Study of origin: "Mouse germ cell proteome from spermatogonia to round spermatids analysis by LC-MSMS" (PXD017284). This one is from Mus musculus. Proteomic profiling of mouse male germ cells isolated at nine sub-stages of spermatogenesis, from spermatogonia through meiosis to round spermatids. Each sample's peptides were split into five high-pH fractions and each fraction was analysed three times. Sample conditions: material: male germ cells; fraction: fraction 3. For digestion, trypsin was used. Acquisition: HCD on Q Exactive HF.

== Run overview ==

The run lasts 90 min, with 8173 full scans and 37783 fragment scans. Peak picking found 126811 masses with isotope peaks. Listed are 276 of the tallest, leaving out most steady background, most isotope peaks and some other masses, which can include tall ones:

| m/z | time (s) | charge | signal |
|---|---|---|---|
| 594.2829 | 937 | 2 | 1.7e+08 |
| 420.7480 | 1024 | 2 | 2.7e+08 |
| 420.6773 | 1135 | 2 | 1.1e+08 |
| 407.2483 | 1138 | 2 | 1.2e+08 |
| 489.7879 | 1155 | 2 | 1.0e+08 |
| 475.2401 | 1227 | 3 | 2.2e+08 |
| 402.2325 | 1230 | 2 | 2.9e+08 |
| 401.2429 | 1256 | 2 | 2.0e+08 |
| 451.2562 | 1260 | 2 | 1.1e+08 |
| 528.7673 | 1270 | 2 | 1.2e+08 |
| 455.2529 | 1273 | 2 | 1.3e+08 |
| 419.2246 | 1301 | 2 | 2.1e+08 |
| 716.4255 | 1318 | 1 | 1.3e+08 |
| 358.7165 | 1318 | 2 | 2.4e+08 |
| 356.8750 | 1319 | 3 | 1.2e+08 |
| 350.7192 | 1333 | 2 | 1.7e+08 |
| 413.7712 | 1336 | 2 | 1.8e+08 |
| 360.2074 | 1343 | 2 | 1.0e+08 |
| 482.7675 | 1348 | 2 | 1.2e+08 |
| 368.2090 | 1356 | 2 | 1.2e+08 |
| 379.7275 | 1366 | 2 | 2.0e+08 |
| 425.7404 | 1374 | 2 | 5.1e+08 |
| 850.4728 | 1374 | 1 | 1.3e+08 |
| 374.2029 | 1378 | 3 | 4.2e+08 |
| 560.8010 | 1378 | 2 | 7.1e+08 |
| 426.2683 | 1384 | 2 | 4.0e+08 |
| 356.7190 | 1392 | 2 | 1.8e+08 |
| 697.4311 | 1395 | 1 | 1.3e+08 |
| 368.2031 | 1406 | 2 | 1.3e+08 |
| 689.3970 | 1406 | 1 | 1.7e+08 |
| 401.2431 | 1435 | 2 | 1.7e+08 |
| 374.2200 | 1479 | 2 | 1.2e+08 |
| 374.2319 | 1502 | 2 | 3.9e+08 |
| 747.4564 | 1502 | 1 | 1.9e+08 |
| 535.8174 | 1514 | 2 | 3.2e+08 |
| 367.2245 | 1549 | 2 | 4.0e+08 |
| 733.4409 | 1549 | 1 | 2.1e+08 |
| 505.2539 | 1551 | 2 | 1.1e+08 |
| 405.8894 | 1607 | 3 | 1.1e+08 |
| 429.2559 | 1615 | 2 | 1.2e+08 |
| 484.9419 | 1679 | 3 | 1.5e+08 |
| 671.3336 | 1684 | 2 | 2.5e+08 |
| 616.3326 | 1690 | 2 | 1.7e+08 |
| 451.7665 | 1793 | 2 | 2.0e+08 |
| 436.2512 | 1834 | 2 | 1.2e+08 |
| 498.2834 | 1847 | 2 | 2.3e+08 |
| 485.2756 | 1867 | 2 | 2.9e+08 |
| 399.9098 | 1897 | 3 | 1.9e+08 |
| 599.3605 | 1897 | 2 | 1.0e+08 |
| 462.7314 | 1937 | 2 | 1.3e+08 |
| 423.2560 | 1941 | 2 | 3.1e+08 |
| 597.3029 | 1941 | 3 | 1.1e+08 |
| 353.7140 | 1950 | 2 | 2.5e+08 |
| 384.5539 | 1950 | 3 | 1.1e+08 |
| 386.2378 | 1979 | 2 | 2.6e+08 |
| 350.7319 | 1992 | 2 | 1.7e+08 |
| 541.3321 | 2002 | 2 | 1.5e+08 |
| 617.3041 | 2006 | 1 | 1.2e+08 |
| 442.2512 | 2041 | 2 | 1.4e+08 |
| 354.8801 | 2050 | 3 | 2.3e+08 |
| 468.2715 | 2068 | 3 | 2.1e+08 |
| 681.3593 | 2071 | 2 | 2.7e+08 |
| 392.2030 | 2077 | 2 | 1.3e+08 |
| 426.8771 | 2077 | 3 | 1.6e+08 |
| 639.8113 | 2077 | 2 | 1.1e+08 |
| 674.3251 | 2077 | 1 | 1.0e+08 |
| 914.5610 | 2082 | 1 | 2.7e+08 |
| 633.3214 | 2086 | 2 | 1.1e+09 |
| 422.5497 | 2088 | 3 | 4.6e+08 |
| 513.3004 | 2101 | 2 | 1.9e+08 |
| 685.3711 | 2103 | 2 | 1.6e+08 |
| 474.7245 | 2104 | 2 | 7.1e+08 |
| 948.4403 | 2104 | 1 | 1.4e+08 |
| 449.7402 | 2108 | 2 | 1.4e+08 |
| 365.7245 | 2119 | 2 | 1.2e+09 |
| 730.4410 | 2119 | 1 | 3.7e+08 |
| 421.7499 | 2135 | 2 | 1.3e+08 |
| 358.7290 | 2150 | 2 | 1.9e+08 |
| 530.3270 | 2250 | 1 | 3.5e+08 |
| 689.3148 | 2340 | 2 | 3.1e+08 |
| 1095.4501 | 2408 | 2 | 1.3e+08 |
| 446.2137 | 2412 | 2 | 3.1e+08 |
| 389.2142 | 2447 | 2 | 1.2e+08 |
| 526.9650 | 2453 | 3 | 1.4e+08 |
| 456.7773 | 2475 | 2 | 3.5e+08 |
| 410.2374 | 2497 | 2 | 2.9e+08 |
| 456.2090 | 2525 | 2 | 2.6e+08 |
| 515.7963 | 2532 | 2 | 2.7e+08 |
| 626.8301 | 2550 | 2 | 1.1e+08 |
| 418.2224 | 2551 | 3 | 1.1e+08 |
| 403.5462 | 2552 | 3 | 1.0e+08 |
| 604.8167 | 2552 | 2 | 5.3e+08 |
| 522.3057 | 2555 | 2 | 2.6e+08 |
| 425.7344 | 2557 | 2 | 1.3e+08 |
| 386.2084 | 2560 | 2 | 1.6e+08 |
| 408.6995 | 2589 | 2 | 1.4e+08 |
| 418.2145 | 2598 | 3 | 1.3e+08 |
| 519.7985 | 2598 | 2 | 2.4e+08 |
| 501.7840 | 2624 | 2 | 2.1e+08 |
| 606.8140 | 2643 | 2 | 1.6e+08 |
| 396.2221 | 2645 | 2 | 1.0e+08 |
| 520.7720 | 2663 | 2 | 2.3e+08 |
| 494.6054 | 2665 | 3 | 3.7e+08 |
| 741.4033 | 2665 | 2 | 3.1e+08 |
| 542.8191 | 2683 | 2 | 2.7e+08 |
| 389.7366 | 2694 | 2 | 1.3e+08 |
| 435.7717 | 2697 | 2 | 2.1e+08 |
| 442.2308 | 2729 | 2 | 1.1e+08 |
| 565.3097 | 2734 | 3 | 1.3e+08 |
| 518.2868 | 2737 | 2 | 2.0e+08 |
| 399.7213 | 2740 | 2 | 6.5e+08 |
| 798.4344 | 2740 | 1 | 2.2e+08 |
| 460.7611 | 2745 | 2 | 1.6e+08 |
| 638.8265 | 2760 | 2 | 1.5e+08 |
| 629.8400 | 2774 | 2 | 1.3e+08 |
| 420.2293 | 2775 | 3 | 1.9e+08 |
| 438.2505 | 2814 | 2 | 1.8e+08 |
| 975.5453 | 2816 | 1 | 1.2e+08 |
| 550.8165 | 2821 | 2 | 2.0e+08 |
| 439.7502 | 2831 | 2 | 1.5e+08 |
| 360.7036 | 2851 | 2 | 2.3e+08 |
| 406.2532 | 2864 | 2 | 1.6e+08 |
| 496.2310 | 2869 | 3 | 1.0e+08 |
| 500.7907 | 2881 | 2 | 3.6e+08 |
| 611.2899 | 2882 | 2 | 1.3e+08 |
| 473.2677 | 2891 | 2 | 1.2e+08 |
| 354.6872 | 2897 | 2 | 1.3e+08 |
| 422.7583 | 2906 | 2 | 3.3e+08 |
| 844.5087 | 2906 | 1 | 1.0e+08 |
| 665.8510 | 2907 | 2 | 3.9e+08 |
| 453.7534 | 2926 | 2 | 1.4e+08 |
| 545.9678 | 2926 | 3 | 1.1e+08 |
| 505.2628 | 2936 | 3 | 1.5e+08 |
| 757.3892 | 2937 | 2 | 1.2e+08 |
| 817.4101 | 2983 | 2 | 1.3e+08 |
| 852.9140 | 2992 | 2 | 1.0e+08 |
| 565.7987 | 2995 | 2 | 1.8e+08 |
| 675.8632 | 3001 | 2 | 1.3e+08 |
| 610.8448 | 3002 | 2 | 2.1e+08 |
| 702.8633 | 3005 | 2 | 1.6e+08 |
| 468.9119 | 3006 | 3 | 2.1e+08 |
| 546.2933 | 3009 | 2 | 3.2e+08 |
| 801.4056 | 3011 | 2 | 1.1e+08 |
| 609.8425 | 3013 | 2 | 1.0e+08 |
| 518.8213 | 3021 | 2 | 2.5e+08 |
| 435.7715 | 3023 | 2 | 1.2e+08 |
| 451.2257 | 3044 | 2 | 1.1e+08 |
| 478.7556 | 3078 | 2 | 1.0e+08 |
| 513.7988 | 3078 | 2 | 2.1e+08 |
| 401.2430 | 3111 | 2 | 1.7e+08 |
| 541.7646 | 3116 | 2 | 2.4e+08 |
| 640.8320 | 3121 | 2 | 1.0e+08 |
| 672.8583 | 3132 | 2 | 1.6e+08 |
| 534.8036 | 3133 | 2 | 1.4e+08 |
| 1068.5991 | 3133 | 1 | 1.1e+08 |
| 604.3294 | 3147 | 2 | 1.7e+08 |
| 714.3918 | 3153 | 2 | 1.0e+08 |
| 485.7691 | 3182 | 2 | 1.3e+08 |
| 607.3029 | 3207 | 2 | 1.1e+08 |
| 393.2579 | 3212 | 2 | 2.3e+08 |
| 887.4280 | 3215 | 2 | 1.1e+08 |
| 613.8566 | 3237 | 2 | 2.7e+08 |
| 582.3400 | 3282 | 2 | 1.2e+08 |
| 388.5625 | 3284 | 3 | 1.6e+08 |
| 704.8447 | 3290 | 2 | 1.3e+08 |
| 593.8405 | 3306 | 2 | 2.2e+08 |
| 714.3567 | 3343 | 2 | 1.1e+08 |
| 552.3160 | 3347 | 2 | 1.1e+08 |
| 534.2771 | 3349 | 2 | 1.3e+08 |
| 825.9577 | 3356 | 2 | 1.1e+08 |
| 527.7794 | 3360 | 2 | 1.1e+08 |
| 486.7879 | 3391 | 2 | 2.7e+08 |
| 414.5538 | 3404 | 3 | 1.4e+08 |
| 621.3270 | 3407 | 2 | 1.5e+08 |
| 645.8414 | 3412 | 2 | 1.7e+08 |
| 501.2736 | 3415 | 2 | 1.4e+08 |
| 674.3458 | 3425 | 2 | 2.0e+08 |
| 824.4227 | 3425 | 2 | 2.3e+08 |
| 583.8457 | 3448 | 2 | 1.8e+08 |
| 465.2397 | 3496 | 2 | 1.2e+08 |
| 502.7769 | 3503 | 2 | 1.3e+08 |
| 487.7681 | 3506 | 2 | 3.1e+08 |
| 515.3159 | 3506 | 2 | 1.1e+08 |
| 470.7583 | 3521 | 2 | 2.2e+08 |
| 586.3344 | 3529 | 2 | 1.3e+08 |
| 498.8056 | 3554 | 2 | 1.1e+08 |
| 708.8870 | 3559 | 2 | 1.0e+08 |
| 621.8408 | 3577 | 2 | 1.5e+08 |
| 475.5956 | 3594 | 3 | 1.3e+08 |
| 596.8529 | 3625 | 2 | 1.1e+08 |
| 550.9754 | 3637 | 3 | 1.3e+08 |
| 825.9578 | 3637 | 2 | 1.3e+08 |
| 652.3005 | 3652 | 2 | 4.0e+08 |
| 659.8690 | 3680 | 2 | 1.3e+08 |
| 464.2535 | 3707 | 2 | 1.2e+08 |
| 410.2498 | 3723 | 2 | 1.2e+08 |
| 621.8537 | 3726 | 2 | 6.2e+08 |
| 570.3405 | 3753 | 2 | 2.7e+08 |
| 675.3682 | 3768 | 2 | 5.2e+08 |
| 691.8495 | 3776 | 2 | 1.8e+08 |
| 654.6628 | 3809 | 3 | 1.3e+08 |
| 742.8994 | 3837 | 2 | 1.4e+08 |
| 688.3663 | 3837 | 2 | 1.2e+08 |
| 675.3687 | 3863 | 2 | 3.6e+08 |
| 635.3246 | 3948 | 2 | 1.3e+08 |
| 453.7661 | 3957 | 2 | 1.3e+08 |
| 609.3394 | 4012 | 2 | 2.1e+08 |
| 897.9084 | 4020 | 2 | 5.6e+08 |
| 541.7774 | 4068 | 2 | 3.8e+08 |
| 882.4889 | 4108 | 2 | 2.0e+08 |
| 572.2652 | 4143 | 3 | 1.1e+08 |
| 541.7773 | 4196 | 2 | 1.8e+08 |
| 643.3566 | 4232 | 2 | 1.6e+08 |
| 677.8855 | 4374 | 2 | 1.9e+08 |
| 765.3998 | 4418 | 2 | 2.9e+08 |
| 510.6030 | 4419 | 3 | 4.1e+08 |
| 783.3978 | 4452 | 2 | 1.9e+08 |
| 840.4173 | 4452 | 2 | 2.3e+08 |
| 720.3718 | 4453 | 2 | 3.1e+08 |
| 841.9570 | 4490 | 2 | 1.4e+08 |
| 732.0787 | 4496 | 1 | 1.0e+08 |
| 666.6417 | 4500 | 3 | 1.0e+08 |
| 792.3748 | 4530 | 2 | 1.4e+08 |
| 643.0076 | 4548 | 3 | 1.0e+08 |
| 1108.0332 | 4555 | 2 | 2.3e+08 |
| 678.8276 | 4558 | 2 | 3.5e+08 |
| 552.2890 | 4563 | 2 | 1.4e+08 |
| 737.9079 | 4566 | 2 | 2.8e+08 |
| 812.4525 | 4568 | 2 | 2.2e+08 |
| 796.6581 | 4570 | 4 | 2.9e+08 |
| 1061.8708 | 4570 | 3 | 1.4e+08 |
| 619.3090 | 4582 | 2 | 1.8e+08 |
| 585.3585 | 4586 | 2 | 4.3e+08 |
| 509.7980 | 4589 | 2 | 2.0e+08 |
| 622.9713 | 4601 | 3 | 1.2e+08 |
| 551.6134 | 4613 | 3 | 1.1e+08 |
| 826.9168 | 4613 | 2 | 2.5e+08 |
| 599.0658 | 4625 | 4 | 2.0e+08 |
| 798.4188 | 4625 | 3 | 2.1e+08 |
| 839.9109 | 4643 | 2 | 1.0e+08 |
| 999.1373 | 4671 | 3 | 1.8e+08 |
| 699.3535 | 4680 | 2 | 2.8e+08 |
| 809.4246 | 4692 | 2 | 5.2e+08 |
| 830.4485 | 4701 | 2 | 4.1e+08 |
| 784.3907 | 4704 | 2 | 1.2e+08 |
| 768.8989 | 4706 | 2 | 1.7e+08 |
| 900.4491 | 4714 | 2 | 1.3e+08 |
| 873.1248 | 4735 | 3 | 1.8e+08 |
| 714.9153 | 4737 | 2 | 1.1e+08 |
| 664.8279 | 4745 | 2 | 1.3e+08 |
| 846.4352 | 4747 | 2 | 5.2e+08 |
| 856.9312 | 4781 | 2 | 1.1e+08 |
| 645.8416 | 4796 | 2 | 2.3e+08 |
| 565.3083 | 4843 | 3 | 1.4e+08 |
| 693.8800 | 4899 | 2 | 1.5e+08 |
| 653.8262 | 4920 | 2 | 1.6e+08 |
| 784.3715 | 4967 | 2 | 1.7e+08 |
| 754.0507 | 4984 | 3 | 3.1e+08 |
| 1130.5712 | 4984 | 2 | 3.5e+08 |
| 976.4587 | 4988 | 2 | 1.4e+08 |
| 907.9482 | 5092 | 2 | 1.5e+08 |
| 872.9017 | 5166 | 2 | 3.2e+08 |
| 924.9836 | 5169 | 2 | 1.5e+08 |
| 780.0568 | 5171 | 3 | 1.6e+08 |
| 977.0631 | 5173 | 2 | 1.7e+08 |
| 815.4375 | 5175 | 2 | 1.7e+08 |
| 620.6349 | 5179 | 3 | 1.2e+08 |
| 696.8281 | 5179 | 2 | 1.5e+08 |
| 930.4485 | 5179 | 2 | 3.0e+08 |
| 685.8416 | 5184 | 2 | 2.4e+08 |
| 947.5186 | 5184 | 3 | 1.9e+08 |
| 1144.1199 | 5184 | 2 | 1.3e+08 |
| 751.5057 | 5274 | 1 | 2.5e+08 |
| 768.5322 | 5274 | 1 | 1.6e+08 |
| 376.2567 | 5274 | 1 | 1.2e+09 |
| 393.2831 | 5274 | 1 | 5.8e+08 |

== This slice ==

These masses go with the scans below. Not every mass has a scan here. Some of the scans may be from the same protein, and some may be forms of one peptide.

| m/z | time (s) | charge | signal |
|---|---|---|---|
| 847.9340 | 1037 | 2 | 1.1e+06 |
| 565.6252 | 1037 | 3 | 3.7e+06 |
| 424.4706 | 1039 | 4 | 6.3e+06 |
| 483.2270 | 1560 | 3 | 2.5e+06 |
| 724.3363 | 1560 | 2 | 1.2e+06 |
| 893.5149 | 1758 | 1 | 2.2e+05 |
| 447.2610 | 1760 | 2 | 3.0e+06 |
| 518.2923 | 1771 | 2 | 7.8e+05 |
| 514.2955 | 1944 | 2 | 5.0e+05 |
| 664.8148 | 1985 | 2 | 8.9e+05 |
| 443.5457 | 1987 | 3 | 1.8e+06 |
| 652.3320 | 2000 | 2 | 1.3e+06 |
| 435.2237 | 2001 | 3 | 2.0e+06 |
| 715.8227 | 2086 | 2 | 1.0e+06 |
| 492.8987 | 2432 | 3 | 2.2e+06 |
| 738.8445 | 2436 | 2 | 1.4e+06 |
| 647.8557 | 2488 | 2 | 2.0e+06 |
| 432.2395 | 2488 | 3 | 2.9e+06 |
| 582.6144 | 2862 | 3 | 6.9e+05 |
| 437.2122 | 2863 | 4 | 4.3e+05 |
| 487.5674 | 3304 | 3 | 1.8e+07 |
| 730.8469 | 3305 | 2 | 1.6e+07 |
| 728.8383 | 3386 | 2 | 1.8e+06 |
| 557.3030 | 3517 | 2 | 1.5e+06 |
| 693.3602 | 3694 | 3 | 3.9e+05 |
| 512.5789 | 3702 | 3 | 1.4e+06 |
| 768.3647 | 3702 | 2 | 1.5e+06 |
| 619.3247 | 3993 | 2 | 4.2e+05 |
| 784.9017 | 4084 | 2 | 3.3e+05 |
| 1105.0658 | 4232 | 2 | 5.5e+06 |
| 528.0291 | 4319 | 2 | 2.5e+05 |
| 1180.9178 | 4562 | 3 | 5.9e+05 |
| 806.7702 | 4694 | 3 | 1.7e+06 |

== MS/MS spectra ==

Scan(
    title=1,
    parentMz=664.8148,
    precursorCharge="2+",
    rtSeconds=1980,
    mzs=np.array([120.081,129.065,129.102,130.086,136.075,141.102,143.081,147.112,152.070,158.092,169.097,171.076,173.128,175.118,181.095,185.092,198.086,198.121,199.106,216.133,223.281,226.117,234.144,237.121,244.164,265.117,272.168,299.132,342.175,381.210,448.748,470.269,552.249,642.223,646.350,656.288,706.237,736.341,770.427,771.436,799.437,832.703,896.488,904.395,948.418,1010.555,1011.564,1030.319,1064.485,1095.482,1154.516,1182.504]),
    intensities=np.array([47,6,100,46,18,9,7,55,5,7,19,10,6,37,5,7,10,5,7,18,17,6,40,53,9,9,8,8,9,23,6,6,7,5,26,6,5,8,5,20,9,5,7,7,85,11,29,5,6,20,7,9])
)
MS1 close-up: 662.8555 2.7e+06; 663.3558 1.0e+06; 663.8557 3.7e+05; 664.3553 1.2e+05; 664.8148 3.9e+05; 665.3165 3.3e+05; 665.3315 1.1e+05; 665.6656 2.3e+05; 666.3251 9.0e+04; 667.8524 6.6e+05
Top hit: TYMRPSPDFSK - 99%
Protein: Tyrosyl-DNA phosphodiesterase 1 (Tdp1, Q8BJ37)
Peak identities:
  120.08 F immonium
  129.10 y1-18
  130.09 y1-17
  136.08 Y immonium
  147.11 y1
  185.09 int(PS)
  216.13 y2-18
  234.14 y2
  237.12 a2
  265.12 b2
  381.21 y3
  552.25 b4
  736.34 b6
  948.42 b8
  1095.48 b9
  1154.52 a10
  1182.50 b10

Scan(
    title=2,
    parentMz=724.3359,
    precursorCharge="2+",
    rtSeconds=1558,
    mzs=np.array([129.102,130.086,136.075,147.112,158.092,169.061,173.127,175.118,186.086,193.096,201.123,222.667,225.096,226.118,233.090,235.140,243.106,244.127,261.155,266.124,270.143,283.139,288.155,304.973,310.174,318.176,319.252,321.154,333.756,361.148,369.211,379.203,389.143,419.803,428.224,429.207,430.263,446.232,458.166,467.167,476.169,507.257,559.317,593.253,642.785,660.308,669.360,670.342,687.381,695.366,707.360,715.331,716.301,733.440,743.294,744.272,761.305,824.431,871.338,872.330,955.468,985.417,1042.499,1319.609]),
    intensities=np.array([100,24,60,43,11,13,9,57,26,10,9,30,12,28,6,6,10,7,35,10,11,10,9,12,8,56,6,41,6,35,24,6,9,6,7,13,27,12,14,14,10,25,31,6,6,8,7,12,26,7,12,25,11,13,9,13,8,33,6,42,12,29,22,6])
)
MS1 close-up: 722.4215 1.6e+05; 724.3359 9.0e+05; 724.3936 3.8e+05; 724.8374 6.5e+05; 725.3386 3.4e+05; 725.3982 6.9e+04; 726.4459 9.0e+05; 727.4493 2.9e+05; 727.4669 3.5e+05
Top hit: QGGYSMHQLQGNK - 99%
Protein: Arf-GAP with SH3 domain, ANK repeat and PH domain-containing protein 1 (Asap1, Q9QWY8)
Peak identities:
  129.10 y1-18
  130.09 y1-17
  136.08 Y immonium
  147.11 y1
  158.09 a2
  169.06 b2-17
  186.09 b2
  225.10 b3-18
  243.11 b3
  244.13 y2-17
  261.16 y2
  266.12 int(HQ)
  318.18 y3
  389.14 b4-17
  428.22 y4-18
  429.21 y4-17
  446.23 y4
  476.17 b5-17
  559.32 y5
  660.31 y12^2+
  670.34 y6-17
  687.38 y6
  715.33 parent-18^2+
  743.29 b7-18
  744.27 b7-17
  761.31 b7
  824.43 y7
  871.34 b8-18
  872.33 b8-17
  955.47 y8
  985.42 b9-17
  1042.50 y9
  1319.61 y12

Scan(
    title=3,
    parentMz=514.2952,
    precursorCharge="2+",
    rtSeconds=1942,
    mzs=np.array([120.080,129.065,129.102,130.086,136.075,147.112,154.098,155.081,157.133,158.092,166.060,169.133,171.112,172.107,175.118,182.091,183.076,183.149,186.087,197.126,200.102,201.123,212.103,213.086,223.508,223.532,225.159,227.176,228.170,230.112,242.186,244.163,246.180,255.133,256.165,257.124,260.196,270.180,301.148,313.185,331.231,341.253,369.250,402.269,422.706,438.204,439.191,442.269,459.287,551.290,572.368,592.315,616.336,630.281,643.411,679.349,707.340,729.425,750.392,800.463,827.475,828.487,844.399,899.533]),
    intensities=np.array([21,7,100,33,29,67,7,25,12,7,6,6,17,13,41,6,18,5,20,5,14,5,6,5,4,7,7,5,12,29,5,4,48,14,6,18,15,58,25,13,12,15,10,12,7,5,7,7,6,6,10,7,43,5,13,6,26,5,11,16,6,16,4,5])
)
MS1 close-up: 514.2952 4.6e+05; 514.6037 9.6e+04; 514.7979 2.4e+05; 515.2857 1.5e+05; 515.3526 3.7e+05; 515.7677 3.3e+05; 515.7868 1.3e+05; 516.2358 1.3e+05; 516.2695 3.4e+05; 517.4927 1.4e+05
Top hit: QAGQALQALK - 99%
Protein: Interferon-induced very large GTPase 1 (Gvin1, Q80SU7)
Peak identities:
  129.10 y1-18
  130.09 y1-17
  147.11 y1
  172.11 a2
  182.09 b2-18
  183.08 b2-17
  200.10 b2
  242.19 y2-18
  257.12 b3
  260.20 y2
  313.19 int(QAL)
  331.23 y3
  438.20 b5-18
  439.19 b5-17
  442.27 y4-17
  459.29 y4
  551.29 b6-18
  572.37 y5
  643.41 y6
  679.35 b7-18
  750.39 b8-18
  828.49 y8
  899.53 y9
Looks chimeric with: TQAIPGSSLR/2 at m/z 515.29, with y1 175.12, b2 230.11, b3 301.15, y6 616.34, y7 729.43, y8 800.46

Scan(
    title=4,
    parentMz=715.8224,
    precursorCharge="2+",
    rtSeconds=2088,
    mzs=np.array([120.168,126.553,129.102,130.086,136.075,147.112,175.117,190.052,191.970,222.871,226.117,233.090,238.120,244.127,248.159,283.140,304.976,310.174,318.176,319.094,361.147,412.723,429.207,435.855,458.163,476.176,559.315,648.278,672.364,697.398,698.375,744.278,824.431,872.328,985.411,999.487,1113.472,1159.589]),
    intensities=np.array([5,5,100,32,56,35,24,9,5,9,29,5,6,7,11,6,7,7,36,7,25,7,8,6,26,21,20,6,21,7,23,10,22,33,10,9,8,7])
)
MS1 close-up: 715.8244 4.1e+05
Compared with scan 2, this peptide measures about 17.03 Da lighter. The peaks in common include scan 2's y1, y3, y5 and y7. Shifted by that mass: that scan's b7 to 744.28.
Top hit: [Gln->pyro-Glu]-QGGYSMHQLQGNK - 99%
Protein: Arf-GAP with SH3 domain, ANK repeat and PH domain-containing protein 1 (Asap1, Q9QWY8)
Peak identities:
  129.10 y1-18
  130.09 y1-17
  136.08 Y immonium
  147.11 y1
  244.13 y2-17
  318.18 y3
  412.72 y7^2+
  429.21 y4-17
  458.16 b5-18
  476.18 b5
  559.32 y5
  744.28 b7
  824.43 y7
  872.33 b8
  985.41 b9
  1113.47 b10

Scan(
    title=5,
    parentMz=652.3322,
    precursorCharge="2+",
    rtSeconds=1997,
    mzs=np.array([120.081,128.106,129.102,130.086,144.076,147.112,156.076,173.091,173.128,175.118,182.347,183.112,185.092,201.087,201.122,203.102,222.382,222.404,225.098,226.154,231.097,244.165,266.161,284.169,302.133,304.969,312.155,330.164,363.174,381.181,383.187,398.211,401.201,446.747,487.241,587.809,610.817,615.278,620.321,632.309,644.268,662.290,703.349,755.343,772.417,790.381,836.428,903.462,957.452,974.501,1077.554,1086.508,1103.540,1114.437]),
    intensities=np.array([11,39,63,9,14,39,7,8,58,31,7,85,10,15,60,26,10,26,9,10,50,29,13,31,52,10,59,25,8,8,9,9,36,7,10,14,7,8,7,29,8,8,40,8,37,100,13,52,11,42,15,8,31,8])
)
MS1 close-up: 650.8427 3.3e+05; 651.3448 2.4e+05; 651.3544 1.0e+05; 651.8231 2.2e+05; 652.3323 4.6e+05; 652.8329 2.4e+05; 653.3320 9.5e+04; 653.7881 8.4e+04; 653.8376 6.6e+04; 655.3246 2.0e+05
Top hit: VTEALSASFNHK - 99%
Protein: Lysine-specific demethylase 5A (Kdm5a, Q3UXZ9)
Peak identities:
  120.08 F immonium
  129.10 y1-18
  130.09 y1-17
  147.11 y1
  173.09 int(EA-28)
  173.13 a2
  183.11 b2-18
  201.09 int(EA)
  201.12 b2
  203.10 int(TE-28)
  231.10 int(TE)
  266.16 y2-18
  284.17 y2
  302.13 int(TEA)
  312.16 b3-18
  330.16 b3
  381.18 y3-17
  383.19 b4-18
  398.21 y3
  401.20 b4
  615.28 y5-17
  632.31 y5
  703.35 y6
  790.38 y7
  903.46 y8
  974.50 y9
  1086.51 y10-17
  1103.54 y10

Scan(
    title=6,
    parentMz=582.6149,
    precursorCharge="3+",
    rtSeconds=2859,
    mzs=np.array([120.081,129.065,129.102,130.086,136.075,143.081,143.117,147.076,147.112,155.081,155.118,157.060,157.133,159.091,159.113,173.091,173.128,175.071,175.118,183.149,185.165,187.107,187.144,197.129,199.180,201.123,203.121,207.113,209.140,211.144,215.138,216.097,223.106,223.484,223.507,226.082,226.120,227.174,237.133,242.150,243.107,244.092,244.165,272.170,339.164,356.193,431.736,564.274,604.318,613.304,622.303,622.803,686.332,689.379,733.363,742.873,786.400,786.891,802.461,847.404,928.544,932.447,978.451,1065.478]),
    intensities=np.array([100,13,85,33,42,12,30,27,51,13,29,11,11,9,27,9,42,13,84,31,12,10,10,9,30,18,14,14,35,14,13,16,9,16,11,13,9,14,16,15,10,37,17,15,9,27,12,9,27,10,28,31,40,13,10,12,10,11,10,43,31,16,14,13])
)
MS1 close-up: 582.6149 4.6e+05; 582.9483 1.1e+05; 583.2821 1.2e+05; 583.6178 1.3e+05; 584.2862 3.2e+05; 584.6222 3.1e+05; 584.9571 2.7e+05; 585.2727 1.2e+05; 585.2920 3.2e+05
Top hit: SSSIQSWMLHERER - 90%
Protein: Predicted gene 15107 (Gm15107, B1B0X0)
Peak identities:
  147.08 a2
  157.06 b2-18
  159.09 W immonium
  175.07 b2
  175.12 y1
  244.09 b3-18
  613.30 y9-18^2+
  622.30 y9^2+
  622.80 y9^2+ iso1
  686.33 y10^2+
  742.87 y11^2+

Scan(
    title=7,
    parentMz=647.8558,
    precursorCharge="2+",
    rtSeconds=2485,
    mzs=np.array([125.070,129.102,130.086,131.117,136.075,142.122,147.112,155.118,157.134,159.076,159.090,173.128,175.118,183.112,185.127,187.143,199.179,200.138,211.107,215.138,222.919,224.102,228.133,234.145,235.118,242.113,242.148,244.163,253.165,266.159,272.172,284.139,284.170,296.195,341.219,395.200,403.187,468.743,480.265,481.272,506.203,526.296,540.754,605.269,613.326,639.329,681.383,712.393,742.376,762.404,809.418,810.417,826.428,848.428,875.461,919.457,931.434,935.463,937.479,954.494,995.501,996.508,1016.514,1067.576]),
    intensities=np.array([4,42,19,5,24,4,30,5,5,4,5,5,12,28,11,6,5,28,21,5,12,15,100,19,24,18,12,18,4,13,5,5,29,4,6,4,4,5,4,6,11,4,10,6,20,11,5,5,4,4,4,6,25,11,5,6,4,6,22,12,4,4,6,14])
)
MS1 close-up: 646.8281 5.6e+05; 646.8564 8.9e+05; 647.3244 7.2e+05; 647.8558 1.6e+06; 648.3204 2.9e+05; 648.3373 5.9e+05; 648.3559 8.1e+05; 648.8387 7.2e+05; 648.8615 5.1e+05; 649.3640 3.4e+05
Top hit: LNIQNVSLEHK - 99%
Protein: Pseudouridylate synthase PUS7L (Pus7l, Q8CE46)
Peak identities:
  129.10 y1-18
  130.09 y1-17
  147.11 y1
  200.14 a2
  211.11 b2-17
  228.13 b2
  242.15 int(IQ)
  266.16 y2-18
  284.17 y2
  341.22 b3
  395.20 y3-18
  468.74 y8-18^2+
  526.30 y4
  613.33 y5
  712.39 y6
  809.42 y7-17
  826.43 y7
  937.48 y8-17
  954.49 y8
  1067.58 y9

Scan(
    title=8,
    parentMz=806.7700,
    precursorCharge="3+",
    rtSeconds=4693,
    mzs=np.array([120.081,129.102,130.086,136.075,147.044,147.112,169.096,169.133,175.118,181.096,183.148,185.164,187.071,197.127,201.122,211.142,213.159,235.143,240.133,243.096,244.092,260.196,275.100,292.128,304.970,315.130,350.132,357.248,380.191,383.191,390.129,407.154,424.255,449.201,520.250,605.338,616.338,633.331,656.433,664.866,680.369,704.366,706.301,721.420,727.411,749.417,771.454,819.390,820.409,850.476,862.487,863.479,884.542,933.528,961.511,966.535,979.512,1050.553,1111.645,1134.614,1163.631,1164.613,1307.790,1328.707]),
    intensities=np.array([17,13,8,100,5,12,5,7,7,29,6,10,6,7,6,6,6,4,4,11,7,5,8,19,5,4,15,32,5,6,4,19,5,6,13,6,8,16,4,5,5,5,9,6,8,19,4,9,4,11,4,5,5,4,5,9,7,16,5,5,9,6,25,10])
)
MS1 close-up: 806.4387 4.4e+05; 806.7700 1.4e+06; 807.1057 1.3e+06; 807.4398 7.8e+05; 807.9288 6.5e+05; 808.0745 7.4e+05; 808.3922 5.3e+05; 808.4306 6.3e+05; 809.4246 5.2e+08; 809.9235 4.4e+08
Top hit: [Acetyl]-AEVPPGPSSLLPPPAPAAPAAAELR - 90%
Protein: N-alpha-acetyltransferase 30 (Naa30, Q8CES0)
Peak identities:
  175.12 y1
  243.10 b2
  616.34 y13^2+
  664.87 y14^2+
  721.42 y15^2+
  727.41 y7
  966.54 y10
  1134.61 y12
  1328.71 y14
Looks chimeric with: YQDAPGVEHIPVVQIDLSVPLK/3 at m/z 806.44, with y1 147.11, y2 260.20, b2 292.13, y3 357.25, b3 407.15, y6 656.43, y7 771.45, y8 884.54, y12 1307.79

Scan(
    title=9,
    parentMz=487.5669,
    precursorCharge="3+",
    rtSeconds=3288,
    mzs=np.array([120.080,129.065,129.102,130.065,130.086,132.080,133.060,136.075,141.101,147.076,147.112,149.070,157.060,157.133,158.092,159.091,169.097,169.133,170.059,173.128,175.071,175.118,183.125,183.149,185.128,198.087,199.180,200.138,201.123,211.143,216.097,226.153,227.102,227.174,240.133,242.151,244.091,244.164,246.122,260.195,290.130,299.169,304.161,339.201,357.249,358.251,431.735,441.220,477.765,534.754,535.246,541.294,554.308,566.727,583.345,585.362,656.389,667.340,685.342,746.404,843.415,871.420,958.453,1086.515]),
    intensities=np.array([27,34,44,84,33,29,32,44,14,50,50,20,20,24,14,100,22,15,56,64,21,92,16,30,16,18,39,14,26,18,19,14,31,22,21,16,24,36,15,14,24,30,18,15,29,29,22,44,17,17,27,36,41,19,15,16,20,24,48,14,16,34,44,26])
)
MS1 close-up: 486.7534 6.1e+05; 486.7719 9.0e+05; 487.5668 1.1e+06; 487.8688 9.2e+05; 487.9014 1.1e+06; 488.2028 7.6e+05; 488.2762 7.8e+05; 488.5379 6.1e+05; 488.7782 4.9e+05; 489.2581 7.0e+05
Top hit: SSSIQSWMLHER - 99%
Protein: Predicted gene 15107 (Gm15107, B1B0X0)
Peak identities:
  147.08 a2
  157.06 b2-18
  158.09 y1-17
  159.09 W immonium
  175.07 b2
  175.12 y1
  244.09 b3-18
  304.16 y2
  441.22 y3
  534.75 y8-18^2+
  535.25 y8-17^2+
  554.31 y4
  685.34 y5
  871.42 y6
  958.45 y7
  1086.52 y8

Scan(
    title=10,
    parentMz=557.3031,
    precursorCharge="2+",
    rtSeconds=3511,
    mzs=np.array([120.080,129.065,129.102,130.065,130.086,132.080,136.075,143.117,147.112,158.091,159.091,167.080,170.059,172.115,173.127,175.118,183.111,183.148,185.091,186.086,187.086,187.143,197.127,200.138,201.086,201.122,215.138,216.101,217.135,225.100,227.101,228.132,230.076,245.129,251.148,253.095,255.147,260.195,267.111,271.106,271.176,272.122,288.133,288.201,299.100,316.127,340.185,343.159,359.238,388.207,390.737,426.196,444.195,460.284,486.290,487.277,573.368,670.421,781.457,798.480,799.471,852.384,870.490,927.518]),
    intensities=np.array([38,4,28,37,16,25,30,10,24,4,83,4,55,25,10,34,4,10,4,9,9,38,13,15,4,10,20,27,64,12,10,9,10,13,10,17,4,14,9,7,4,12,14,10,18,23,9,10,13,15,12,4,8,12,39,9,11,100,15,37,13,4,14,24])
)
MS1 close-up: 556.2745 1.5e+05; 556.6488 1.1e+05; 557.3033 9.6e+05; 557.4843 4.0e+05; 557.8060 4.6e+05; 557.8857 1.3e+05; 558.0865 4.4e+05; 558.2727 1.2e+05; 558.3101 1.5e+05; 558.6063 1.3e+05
Top hit: WEQPLTALR - 99%
Protein: Ubiquinone biosynthesis protein COQ4 homolog, mitochondrial (Coq4, Q8BGB8)
Peak identities:
  158.09 y1-17
  159.09 W immonium
  175.12 y1
  271.18 y2-17
  288.13 a2
  288.20 y2
  316.13 b2
  359.24 y3
  390.74 y7-18^2+
  460.28 y4
  573.37 y5
  670.42 y6
  781.46 y7-17
  798.48 y7
  927.52 y8

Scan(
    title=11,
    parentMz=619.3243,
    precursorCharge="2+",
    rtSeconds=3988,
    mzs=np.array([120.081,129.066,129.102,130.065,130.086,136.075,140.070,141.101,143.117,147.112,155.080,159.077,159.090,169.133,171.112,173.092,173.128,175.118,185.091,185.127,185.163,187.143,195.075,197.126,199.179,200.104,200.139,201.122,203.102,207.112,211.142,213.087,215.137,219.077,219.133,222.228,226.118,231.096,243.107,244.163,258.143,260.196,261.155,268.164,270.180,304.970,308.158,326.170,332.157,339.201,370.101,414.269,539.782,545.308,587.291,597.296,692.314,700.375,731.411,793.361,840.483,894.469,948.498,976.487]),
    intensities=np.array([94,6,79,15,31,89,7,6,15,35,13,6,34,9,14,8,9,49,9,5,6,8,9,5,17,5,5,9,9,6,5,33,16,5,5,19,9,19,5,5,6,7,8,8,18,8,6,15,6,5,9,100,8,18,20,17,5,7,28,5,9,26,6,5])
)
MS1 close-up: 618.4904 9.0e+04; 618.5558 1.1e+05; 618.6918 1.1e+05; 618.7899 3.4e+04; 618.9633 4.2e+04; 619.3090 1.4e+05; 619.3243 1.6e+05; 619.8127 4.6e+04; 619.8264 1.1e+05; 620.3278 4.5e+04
Top hit: ETLYSVMPGLK - 99%
Protein: Inter-alpha-trypsin inhibitor heavy chain H4 (ITIH4, Q3T052, Bos taurus), a common contaminant
Peak identities:
  129.10 y1-18
  130.09 y1-17
  136.08 Y immonium
  147.11 y1
  203.10 a2
  213.09 b2-18
  231.10 b2
  260.20 y2
  268.16 int(PGL)
  326.17 b3-18
  414.27 y4
  545.31 y5
  731.41 y7
  894.47 y8

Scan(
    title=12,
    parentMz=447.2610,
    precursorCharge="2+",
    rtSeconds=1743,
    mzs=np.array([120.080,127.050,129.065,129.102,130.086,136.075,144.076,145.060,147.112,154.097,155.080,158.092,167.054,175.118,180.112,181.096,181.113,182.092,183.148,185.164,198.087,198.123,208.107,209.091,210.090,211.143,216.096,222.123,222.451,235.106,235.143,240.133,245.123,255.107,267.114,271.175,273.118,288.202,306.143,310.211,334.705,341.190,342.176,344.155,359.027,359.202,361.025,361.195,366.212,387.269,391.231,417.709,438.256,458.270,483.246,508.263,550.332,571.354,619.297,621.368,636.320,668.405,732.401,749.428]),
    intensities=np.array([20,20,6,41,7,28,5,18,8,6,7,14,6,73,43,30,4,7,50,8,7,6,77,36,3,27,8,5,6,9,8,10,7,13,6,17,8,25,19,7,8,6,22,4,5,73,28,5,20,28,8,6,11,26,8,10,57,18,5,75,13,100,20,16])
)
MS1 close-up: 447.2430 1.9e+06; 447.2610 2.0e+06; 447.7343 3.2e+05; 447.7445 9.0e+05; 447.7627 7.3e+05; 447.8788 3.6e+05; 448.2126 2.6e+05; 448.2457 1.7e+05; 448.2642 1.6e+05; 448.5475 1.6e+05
Top hit: QPPLVPSR - 99%
Protein: Disabled homolog 2 (Dab2, P98078)
Peak identities:
  158.09 y1-17
  175.12 y1
  198.12 a2
  208.11 b2-18
  209.09 b2-17
  245.12 y2-17
  306.14 b3-17
  310.21 int(PLV)
  334.71 y6^2+
  341.19 y3-18
  342.18 y3-17
  359.20 y3
  438.26 parent-18^2+
  458.27 y4
  571.35 y5
  668.41 y6
Looks chimeric with: GSQAYVLR/2 at m/z 447.24, with b2 145.06, b3 273.12, y2 288.20, b4 344.16, y3 387.27, y4 550.33, y5 621.37, y6 749.43

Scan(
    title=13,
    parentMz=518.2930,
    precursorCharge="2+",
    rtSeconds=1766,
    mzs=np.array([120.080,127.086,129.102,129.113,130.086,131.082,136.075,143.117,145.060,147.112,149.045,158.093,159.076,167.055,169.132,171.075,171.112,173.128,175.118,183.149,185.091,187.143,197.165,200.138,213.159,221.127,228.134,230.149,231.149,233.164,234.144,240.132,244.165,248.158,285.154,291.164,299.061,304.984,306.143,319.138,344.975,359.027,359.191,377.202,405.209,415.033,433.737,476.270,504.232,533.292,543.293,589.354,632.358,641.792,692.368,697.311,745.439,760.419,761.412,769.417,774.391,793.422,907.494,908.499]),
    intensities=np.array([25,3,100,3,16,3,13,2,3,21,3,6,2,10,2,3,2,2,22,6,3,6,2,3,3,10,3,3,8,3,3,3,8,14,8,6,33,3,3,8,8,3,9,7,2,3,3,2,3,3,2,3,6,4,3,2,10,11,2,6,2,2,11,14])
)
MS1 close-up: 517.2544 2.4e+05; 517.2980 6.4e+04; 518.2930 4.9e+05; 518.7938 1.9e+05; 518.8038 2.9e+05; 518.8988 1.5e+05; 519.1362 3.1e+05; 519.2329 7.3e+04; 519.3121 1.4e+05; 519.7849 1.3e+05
Top hit: KFGNLVETK - 99%
Protein: Pseudouridylate synthase PUS7L (Pus7l, Q8CE46)
Peak identities:
  120.08 F immonium
  129.10 y1-18
  130.09 y1-17
  147.11 y1
  230.15 y2-18
  248.16 y2
  285.15 int(GNL)
  319.14 int(FGN)
  359.19 y3-18
  377.20 y3
  476.27 y4
  543.29 b5-17
  589.35 y5
  760.42 y7
  907.49 y8

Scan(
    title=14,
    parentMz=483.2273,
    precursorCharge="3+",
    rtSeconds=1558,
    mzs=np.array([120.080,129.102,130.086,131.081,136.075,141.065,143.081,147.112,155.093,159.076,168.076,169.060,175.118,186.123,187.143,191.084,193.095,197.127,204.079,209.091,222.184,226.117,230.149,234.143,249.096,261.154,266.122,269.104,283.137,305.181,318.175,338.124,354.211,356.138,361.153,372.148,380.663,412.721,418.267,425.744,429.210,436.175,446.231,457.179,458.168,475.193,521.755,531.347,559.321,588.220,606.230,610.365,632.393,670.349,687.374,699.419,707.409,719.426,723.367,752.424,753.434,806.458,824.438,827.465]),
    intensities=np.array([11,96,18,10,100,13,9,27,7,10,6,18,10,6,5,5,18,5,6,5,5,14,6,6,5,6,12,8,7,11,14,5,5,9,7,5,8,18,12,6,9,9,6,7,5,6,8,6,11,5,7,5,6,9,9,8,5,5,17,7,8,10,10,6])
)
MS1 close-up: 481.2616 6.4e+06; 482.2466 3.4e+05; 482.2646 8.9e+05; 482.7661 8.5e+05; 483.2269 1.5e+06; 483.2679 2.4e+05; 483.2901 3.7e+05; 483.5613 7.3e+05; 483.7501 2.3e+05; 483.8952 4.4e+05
Same neutral mass as scan 2, in a different charge state and at about the same time. Shared peaks include that scan's y1, y2, y3, y4, y5, y6 and y7.
Top hit: QGGYSMHQLQGNK - 99%
Protein: Arf-GAP with SH3 domain, ANK repeat and PH domain-containing protein 1 (Asap1, Q9QWY8)
Peak identities:
  129.10 y1-18
  130.09 y1-17
  131.08 y2^2+
  136.08 Y immonium
  147.11 y1
  168.08 b2-18
  169.06 b2-17
  261.15 y2
  266.12 int(HQ)
  269.10 int(MH)
  318.18 y3
  338.12 int(SMH-18)
  356.14 int(SMH)
  372.15 b7-18^2+
  412.72 y7^2+
  429.21 y4-17
  436.18 b8-18^2+
  446.23 y4
  475.19 b5-18
  521.76 y9^2+
  559.32 y5
  606.23 b6-18
  670.35 y6-17
  687.37 y6
  824.44 y7

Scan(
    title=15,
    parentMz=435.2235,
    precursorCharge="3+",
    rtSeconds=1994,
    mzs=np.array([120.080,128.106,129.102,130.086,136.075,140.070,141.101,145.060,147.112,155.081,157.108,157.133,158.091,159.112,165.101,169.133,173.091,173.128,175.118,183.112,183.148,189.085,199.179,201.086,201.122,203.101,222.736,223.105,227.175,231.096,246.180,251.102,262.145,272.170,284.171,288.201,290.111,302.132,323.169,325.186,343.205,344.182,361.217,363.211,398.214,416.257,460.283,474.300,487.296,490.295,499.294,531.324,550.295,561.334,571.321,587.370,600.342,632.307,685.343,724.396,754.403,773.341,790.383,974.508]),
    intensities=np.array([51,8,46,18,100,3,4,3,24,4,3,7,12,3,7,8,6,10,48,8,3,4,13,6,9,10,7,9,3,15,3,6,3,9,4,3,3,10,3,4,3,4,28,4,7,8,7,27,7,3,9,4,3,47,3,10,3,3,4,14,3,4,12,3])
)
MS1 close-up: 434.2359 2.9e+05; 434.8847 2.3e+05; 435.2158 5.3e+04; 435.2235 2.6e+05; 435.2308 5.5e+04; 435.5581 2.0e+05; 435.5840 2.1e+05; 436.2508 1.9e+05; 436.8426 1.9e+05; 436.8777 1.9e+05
Same neutral mass as scan 5, in a different charge state and at about the same time. The peaks in common include that scan's b2, y1, y2, y3, y5, y7 and y9.
Top hit: VTEALSASFNHK - 99%
Protein: Lysine-specific demethylase 5A (Kdm5a, Q3UXZ9)
Peak identities:
  120.08 F immonium
  129.10 y1-18
  130.09 y1-17
  147.11 y1
  173.13 a2
  183.11 b2-18
  201.12 b2
  284.17 y2
  302.13 int(TEA)
  398.21 y3
  632.31 y5
  685.34 y6-18
  790.38 y7
  974.51 y9

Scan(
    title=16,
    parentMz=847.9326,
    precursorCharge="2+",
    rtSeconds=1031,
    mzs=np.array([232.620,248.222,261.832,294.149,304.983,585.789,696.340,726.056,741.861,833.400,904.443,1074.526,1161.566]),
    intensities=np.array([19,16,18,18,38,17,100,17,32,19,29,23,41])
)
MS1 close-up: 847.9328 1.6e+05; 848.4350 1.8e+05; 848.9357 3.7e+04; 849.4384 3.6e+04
Top hit: VLPSHSGIAHPGHTER - 90%
Protein: a variant or close relative of Predicted gene 15107 (Gm15107, B1B0X0)
Peak identities:
  696.34 y6
  741.86 y14^2+
  833.40 y7
  904.44 y8
  1074.53 y10
  1161.57 y11

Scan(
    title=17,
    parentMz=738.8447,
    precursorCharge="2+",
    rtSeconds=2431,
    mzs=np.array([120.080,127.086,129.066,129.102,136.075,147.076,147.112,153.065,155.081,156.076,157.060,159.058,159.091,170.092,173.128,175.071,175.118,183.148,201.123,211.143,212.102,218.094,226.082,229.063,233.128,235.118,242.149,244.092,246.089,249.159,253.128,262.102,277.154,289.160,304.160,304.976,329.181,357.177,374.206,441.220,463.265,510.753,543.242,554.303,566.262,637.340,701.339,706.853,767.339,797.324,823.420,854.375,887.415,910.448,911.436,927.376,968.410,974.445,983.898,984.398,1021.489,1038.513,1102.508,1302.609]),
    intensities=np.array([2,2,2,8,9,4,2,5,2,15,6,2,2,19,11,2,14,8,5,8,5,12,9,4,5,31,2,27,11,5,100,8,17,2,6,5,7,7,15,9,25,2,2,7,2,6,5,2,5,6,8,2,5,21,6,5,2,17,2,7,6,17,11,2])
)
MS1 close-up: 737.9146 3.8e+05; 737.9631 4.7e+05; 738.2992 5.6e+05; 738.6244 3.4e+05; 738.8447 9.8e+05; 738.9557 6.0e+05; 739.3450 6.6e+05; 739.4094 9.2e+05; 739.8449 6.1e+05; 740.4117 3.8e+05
Compared with scan 9, the neutral mass is about 16.00 Da heavier. Shared peaks include that scan's b2, y1, y2, y3 and y4. Shifted by that mass: scan 9's y5 to 701.34, y6 to 887.42, y7 to 974.45, y8 to 1102.51.
Top hit: SSSIQSWM[Oxidation]LHER - 99%
Protein: Predicted gene 15107 (Gm15107, B1B0X0)
Peak identities:
  147.08 a2
  157.06 b2-18
  159.09 W immonium
  175.07 b2
  175.12 y1
  244.09 b3-18
  262.10 b3
  304.16 y2
  329.18 int(SIQ)
  357.18 b4-18
  441.22 y3
  543.24 y8-17^2+
  554.30 y4
  637.34 y5-64
  701.34 y5
  823.42 y6-64
  887.42 y6
  910.45 y7-64
  974.45 y7
  1038.51 y8-64
  1102.51 y8
  1302.61 y10

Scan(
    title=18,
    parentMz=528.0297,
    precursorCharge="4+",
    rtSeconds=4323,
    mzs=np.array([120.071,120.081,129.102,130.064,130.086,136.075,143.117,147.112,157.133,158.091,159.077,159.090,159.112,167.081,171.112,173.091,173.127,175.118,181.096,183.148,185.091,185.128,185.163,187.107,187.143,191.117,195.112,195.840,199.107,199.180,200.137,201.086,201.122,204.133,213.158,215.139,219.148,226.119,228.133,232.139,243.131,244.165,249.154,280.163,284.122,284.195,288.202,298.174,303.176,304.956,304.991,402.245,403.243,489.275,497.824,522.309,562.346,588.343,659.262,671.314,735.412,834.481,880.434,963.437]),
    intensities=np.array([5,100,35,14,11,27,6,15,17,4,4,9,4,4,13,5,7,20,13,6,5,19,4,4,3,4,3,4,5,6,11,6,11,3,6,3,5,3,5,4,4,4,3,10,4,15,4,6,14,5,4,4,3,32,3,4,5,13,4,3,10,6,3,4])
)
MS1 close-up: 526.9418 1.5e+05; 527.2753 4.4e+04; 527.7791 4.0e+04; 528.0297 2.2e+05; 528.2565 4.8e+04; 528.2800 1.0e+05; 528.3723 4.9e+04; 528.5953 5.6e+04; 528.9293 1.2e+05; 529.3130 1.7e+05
Top hit: IKAEYEGDGIPTVFVSVAGR picked at isotope +1 - 90%
Protein: Bifunctional phosphoribosylaminoimidazole carboxylase/phosphoribosylaminoimidazole succinocarboxamide synthetase (Paics, Q9DCL9)
Peak identities:
  120.08 F immonium
  136.08 Y immonium
  143.12 int(GI-28)
  158.09 y1-17
  159.11 int(VS-28)
  171.11 int(GI)
  173.09 int(AE-28)
  173.13 int(TV-28)
  175.12 y1
  181.10 int(PT-18)
  187.11 int(VS)
  199.11 int(PT)
  200.14 int(KA)
  201.09 int(AE)
  201.12 int(TV)
  228.13 int(VAG)
  232.14 y2
  280.16 int(PTV-18)
  298.17 int(PTV)
  303.18 y3
  402.25 y4
  489.28 y5
  588.34 y6
  735.41 y7
  834.48 y8
  963.44 b9

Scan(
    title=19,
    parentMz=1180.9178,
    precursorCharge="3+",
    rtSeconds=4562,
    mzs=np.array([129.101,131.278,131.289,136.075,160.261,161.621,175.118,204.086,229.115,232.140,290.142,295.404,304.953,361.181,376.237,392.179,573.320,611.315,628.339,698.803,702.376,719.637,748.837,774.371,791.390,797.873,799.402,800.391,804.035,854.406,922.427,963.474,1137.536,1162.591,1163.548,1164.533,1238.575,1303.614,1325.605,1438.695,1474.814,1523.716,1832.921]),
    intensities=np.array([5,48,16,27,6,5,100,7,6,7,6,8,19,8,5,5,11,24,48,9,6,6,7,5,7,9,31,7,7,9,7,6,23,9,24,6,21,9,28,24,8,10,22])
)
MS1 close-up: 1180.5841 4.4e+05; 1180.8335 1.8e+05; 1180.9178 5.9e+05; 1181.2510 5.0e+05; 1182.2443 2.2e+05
Top hit: EEESAHTYALHQVVLPVLGYNVQYPENQVGR picked at isotope +1 - 90%
Protein: Pseudouridylate synthase PUS7L (Pus7l, Q8CE46)
Peak identities:
  136.08 Y immonium
  175.12 y1
  232.14 y2
  698.80 b12^2+
  797.87 b14^2+
  799.40 y7
  854.41 b15^2+
  1523.72 y13
  1832.92 y16

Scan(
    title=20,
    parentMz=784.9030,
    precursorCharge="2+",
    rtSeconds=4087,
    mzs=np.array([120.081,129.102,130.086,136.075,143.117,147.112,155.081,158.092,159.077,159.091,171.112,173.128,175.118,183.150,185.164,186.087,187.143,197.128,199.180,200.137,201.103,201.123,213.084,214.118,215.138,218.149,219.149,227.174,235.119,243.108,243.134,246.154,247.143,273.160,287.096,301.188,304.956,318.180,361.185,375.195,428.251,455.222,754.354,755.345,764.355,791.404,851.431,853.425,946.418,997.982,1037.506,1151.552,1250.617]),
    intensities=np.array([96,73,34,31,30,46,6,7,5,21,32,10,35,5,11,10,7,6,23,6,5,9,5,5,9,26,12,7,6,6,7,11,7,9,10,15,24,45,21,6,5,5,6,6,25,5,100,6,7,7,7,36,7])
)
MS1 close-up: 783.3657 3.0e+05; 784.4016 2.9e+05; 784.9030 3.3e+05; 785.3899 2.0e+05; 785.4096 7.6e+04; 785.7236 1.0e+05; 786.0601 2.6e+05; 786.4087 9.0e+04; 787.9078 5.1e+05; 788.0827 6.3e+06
Top hit: AVFVNWPHLEEAR picked at isotope +1 - 99%
Protein: 5'-3' exoribonuclease 1 (Xrn1, P97789)
Peak identities:
  120.08 F immonium
  143.12 a2
  158.09 y1-17
  159.09 W immonium
  171.11 b2
  175.12 y1
  214.12 int(VN)
  215.14 int(LE-28)
  219.15 int(VF-28)
  235.12 int(PH)
  243.13 int(LE)
  246.15 y2
  247.14 int(VF)
  318.18 b3
  361.19 int(FVN)
  375.20 y3
  851.43 y7
  1037.51 y8
  1151.55 y9
  1250.62 y10

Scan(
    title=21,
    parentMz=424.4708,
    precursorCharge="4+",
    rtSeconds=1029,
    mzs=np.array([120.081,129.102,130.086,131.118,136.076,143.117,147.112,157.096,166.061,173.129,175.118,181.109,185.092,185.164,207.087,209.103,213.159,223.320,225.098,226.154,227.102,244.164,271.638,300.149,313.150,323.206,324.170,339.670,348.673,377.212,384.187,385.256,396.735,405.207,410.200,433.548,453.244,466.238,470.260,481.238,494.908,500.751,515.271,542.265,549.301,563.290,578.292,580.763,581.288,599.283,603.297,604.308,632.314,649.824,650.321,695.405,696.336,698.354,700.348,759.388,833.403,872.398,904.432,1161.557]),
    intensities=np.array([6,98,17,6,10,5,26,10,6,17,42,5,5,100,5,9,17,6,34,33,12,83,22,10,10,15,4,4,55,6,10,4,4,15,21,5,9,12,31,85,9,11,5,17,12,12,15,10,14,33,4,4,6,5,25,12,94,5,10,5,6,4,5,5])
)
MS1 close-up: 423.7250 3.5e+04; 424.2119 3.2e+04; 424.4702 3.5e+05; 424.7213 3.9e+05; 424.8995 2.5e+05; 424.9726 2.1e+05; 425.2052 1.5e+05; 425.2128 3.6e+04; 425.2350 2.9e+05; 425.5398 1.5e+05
The same neutral mass as scan 16, in a different charge state and at about the same time. The peaks in common include that scan's y6, y7, y8 and y11.
Top hit: VLPSHSGIAHPGHTER - 99%
Protein: a variant or close relative of Predicted gene 15107 (Gm15107, B1B0X0)
Peak identities:
  175.12 y1
  185.16 a2
  213.16 b2
  271.64 y4^2+
  300.15 y5^2+
  339.67 y6-18^2+
  348.67 y6^2+
  405.21 y3
  433.55 y12^3+
  494.91 y14^3+
  500.75 y9-17^2+
  542.27 y4
  581.29 y11^2+
  599.28 y5
  649.82 y12^2+
  696.34 y6
  833.40 y7
  904.43 y8
  1161.56 y11

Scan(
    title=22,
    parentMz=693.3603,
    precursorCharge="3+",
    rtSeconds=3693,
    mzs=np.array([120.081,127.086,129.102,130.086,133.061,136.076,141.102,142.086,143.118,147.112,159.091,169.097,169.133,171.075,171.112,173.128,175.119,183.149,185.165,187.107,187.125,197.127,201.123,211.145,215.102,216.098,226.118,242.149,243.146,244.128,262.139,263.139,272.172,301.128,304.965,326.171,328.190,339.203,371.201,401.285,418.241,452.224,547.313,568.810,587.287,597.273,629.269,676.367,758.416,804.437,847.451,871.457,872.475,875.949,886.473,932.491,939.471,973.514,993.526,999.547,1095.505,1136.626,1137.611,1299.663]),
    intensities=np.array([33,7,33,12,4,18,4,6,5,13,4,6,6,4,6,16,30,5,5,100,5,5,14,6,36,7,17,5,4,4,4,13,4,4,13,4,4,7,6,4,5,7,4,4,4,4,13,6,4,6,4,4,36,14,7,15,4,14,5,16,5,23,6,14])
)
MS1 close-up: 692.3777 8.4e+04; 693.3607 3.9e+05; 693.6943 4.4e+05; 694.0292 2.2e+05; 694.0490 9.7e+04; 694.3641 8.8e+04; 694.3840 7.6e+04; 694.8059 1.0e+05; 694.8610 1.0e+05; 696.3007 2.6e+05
Top hit: DVLGSGIHYHLQNNELLR - 99%
Protein: Interferon-related developmental regulator 2 (Ifrd2, Q9D8U0)
Peak identities:
  136.08 Y immonium
  143.12 int(LG-28)
  171.11 int(LG)
  175.12 y1
  187.11 a2
  215.10 b2
  242.15 int(LQ)
  301.13 int(HY)
  328.19 b3
  371.20 y6-17^2+
  401.29 y3
  568.81 y9^2+
  758.42 y6
  847.45 y14^2+
  875.95 y15^2+
  886.47 y7
  932.49 y16^2+
  973.51 y17-17^2+
  999.55 y8
  1136.63 y9
  1299.66 y10

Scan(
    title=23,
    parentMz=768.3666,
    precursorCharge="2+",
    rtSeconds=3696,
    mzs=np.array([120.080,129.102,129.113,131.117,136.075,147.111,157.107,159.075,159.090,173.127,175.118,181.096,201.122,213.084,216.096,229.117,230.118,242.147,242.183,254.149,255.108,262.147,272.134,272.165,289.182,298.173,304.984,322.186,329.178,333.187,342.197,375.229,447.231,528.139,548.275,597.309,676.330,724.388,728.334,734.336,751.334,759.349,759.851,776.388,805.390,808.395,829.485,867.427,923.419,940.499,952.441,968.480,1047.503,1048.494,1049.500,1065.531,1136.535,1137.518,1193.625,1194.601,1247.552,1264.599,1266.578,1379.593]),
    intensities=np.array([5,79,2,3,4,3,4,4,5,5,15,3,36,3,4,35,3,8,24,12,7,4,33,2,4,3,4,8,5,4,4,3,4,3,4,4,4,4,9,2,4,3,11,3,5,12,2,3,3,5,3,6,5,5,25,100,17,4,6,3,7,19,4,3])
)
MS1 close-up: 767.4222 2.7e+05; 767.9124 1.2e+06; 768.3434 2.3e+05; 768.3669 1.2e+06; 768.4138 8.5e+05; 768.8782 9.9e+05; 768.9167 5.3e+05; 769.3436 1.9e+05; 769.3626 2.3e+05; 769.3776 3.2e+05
Top hit: ASLQSPFEQTNWK - 90%
Peak identities:
  120.08 F immonium
  129.10 y1-18
  147.11 y1
  159.08 b2
  159.09 W immonium
  254.15 b3-18
  272.17 b3
  329.18 int(SLQ)
  333.19 y2
  447.23 y3
  548.28 y4
  676.33 y5
  759.85 parent-17^2+
  805.39 y6
  952.44 y7
  1049.50 y8
  1136.54 y9
  1247.55 y10-17
  1264.60 y10
Looks chimeric with: DILKPTVPYGEFR/2 at m/z 767.91, with y1 175.12, b2 229.12, y2 322.19, b3 342.20, y7 867.43, y8 968.48, y9 1065.53, y10 1193.63

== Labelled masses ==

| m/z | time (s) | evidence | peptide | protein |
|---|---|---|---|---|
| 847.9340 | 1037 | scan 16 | VLPSHSGIAHPGHTER | a variant or close relative of Predicted gene 15107 (B1B0X0) |
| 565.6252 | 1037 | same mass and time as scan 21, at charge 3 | VLPSHSGIAHPGHTER | a variant or close relative of Predicted gene 15107 (B1B0X0) |
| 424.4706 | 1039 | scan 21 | VLPSHSGIAHPGHTER | a variant or close relative of Predicted gene 15107 (B1B0X0) |
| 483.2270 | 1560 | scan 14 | QGGYSMHQLQGNK | Asap1 |
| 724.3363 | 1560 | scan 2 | QGGYSMHQLQGNK | Asap1 |
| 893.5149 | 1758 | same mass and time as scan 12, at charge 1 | QPPLVPSR | Dab2 |
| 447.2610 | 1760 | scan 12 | QPPLVPSR | Dab2 |
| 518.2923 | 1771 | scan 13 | KFGNLVETK | Pus7l |
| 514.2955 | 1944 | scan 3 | QAGQALQALK | Gvin1 |
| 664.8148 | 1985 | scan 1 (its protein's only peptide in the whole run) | TYMRPSPDFSK | Tdp1 (rests on one peptide) |
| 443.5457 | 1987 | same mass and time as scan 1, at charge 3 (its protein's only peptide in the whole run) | TYMRPSPDFSK | Tdp1 (rests on one peptide) |
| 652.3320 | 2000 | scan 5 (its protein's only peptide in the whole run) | VTEALSASFNHK | Kdm5a (rests on one peptide) |
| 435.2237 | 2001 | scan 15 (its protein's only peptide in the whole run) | VTEALSASFNHK | Kdm5a (rests on one peptide) |
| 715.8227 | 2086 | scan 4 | [Gln->pyro-Glu]-QGGYSMHQLQGNK | Asap1 |
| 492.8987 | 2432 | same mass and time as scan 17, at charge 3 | SSSIQSWM[Oxidation]LHER | Predicted gene 15107 (B1B0X0) |
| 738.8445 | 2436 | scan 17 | SSSIQSWM[Oxidation]LHER | Predicted gene 15107 (B1B0X0) |
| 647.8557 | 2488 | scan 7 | LNIQNVSLEHK | Pus7l |
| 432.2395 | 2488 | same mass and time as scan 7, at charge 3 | LNIQNVSLEHK | Pus7l |
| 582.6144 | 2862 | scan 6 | SSSIQSWMLHERER | Predicted gene 15107 (B1B0X0) |
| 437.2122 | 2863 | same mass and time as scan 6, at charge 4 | SSSIQSWMLHERER | Predicted gene 15107 (B1B0X0) |
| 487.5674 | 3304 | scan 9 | SSSIQSWMLHER | Predicted gene 15107 (B1B0X0) |
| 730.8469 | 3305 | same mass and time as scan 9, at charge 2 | SSSIQSWMLHER | Predicted gene 15107 (B1B0X0) |
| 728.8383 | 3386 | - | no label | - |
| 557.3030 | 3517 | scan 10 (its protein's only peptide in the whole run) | WEQPLTALR | Coq4 (rests on one peptide) |
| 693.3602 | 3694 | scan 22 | DVLGSGIHYHLQNNELLR | Ifrd2 |
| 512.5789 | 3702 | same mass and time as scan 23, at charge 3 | ASLQSPFEQTNWK | - |
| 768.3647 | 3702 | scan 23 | ASLQSPFEQTNWK | - |
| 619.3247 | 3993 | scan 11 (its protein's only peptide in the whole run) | ETLYSVMPGLK | ITIH4 of Bos taurus, a contaminant (rests on one peptide) |
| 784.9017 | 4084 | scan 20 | AVFVNWPHLEEAR picked at isotope +1 | Xrn1 |
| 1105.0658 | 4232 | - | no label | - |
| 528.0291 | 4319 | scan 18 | IKAEYEGDGIPTVFVSVAGR picked at isotope +1 | Paics |
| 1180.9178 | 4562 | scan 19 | EEESAHTYALHQVVLPVLGYNVQYPENQVGR picked at isotope +1 | Pus7l |
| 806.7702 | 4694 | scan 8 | [Acetyl]-AEVPPGPSSLLPPPAPAAPAAAELR | Naa30 |

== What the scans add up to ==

- Scans 6, 9, 16, 17 and 21: 3 peptides of Predicted gene 15107 (Gm15107, B1B0X0) or of its close relatives.
- Scans 7, 13 and 19: 3 peptides of Pseudouridylate synthase PUS7L (Pus7l, Q8CE46). These scans cover residues 73-83, 253-261 and 581-611 of its 702 residues.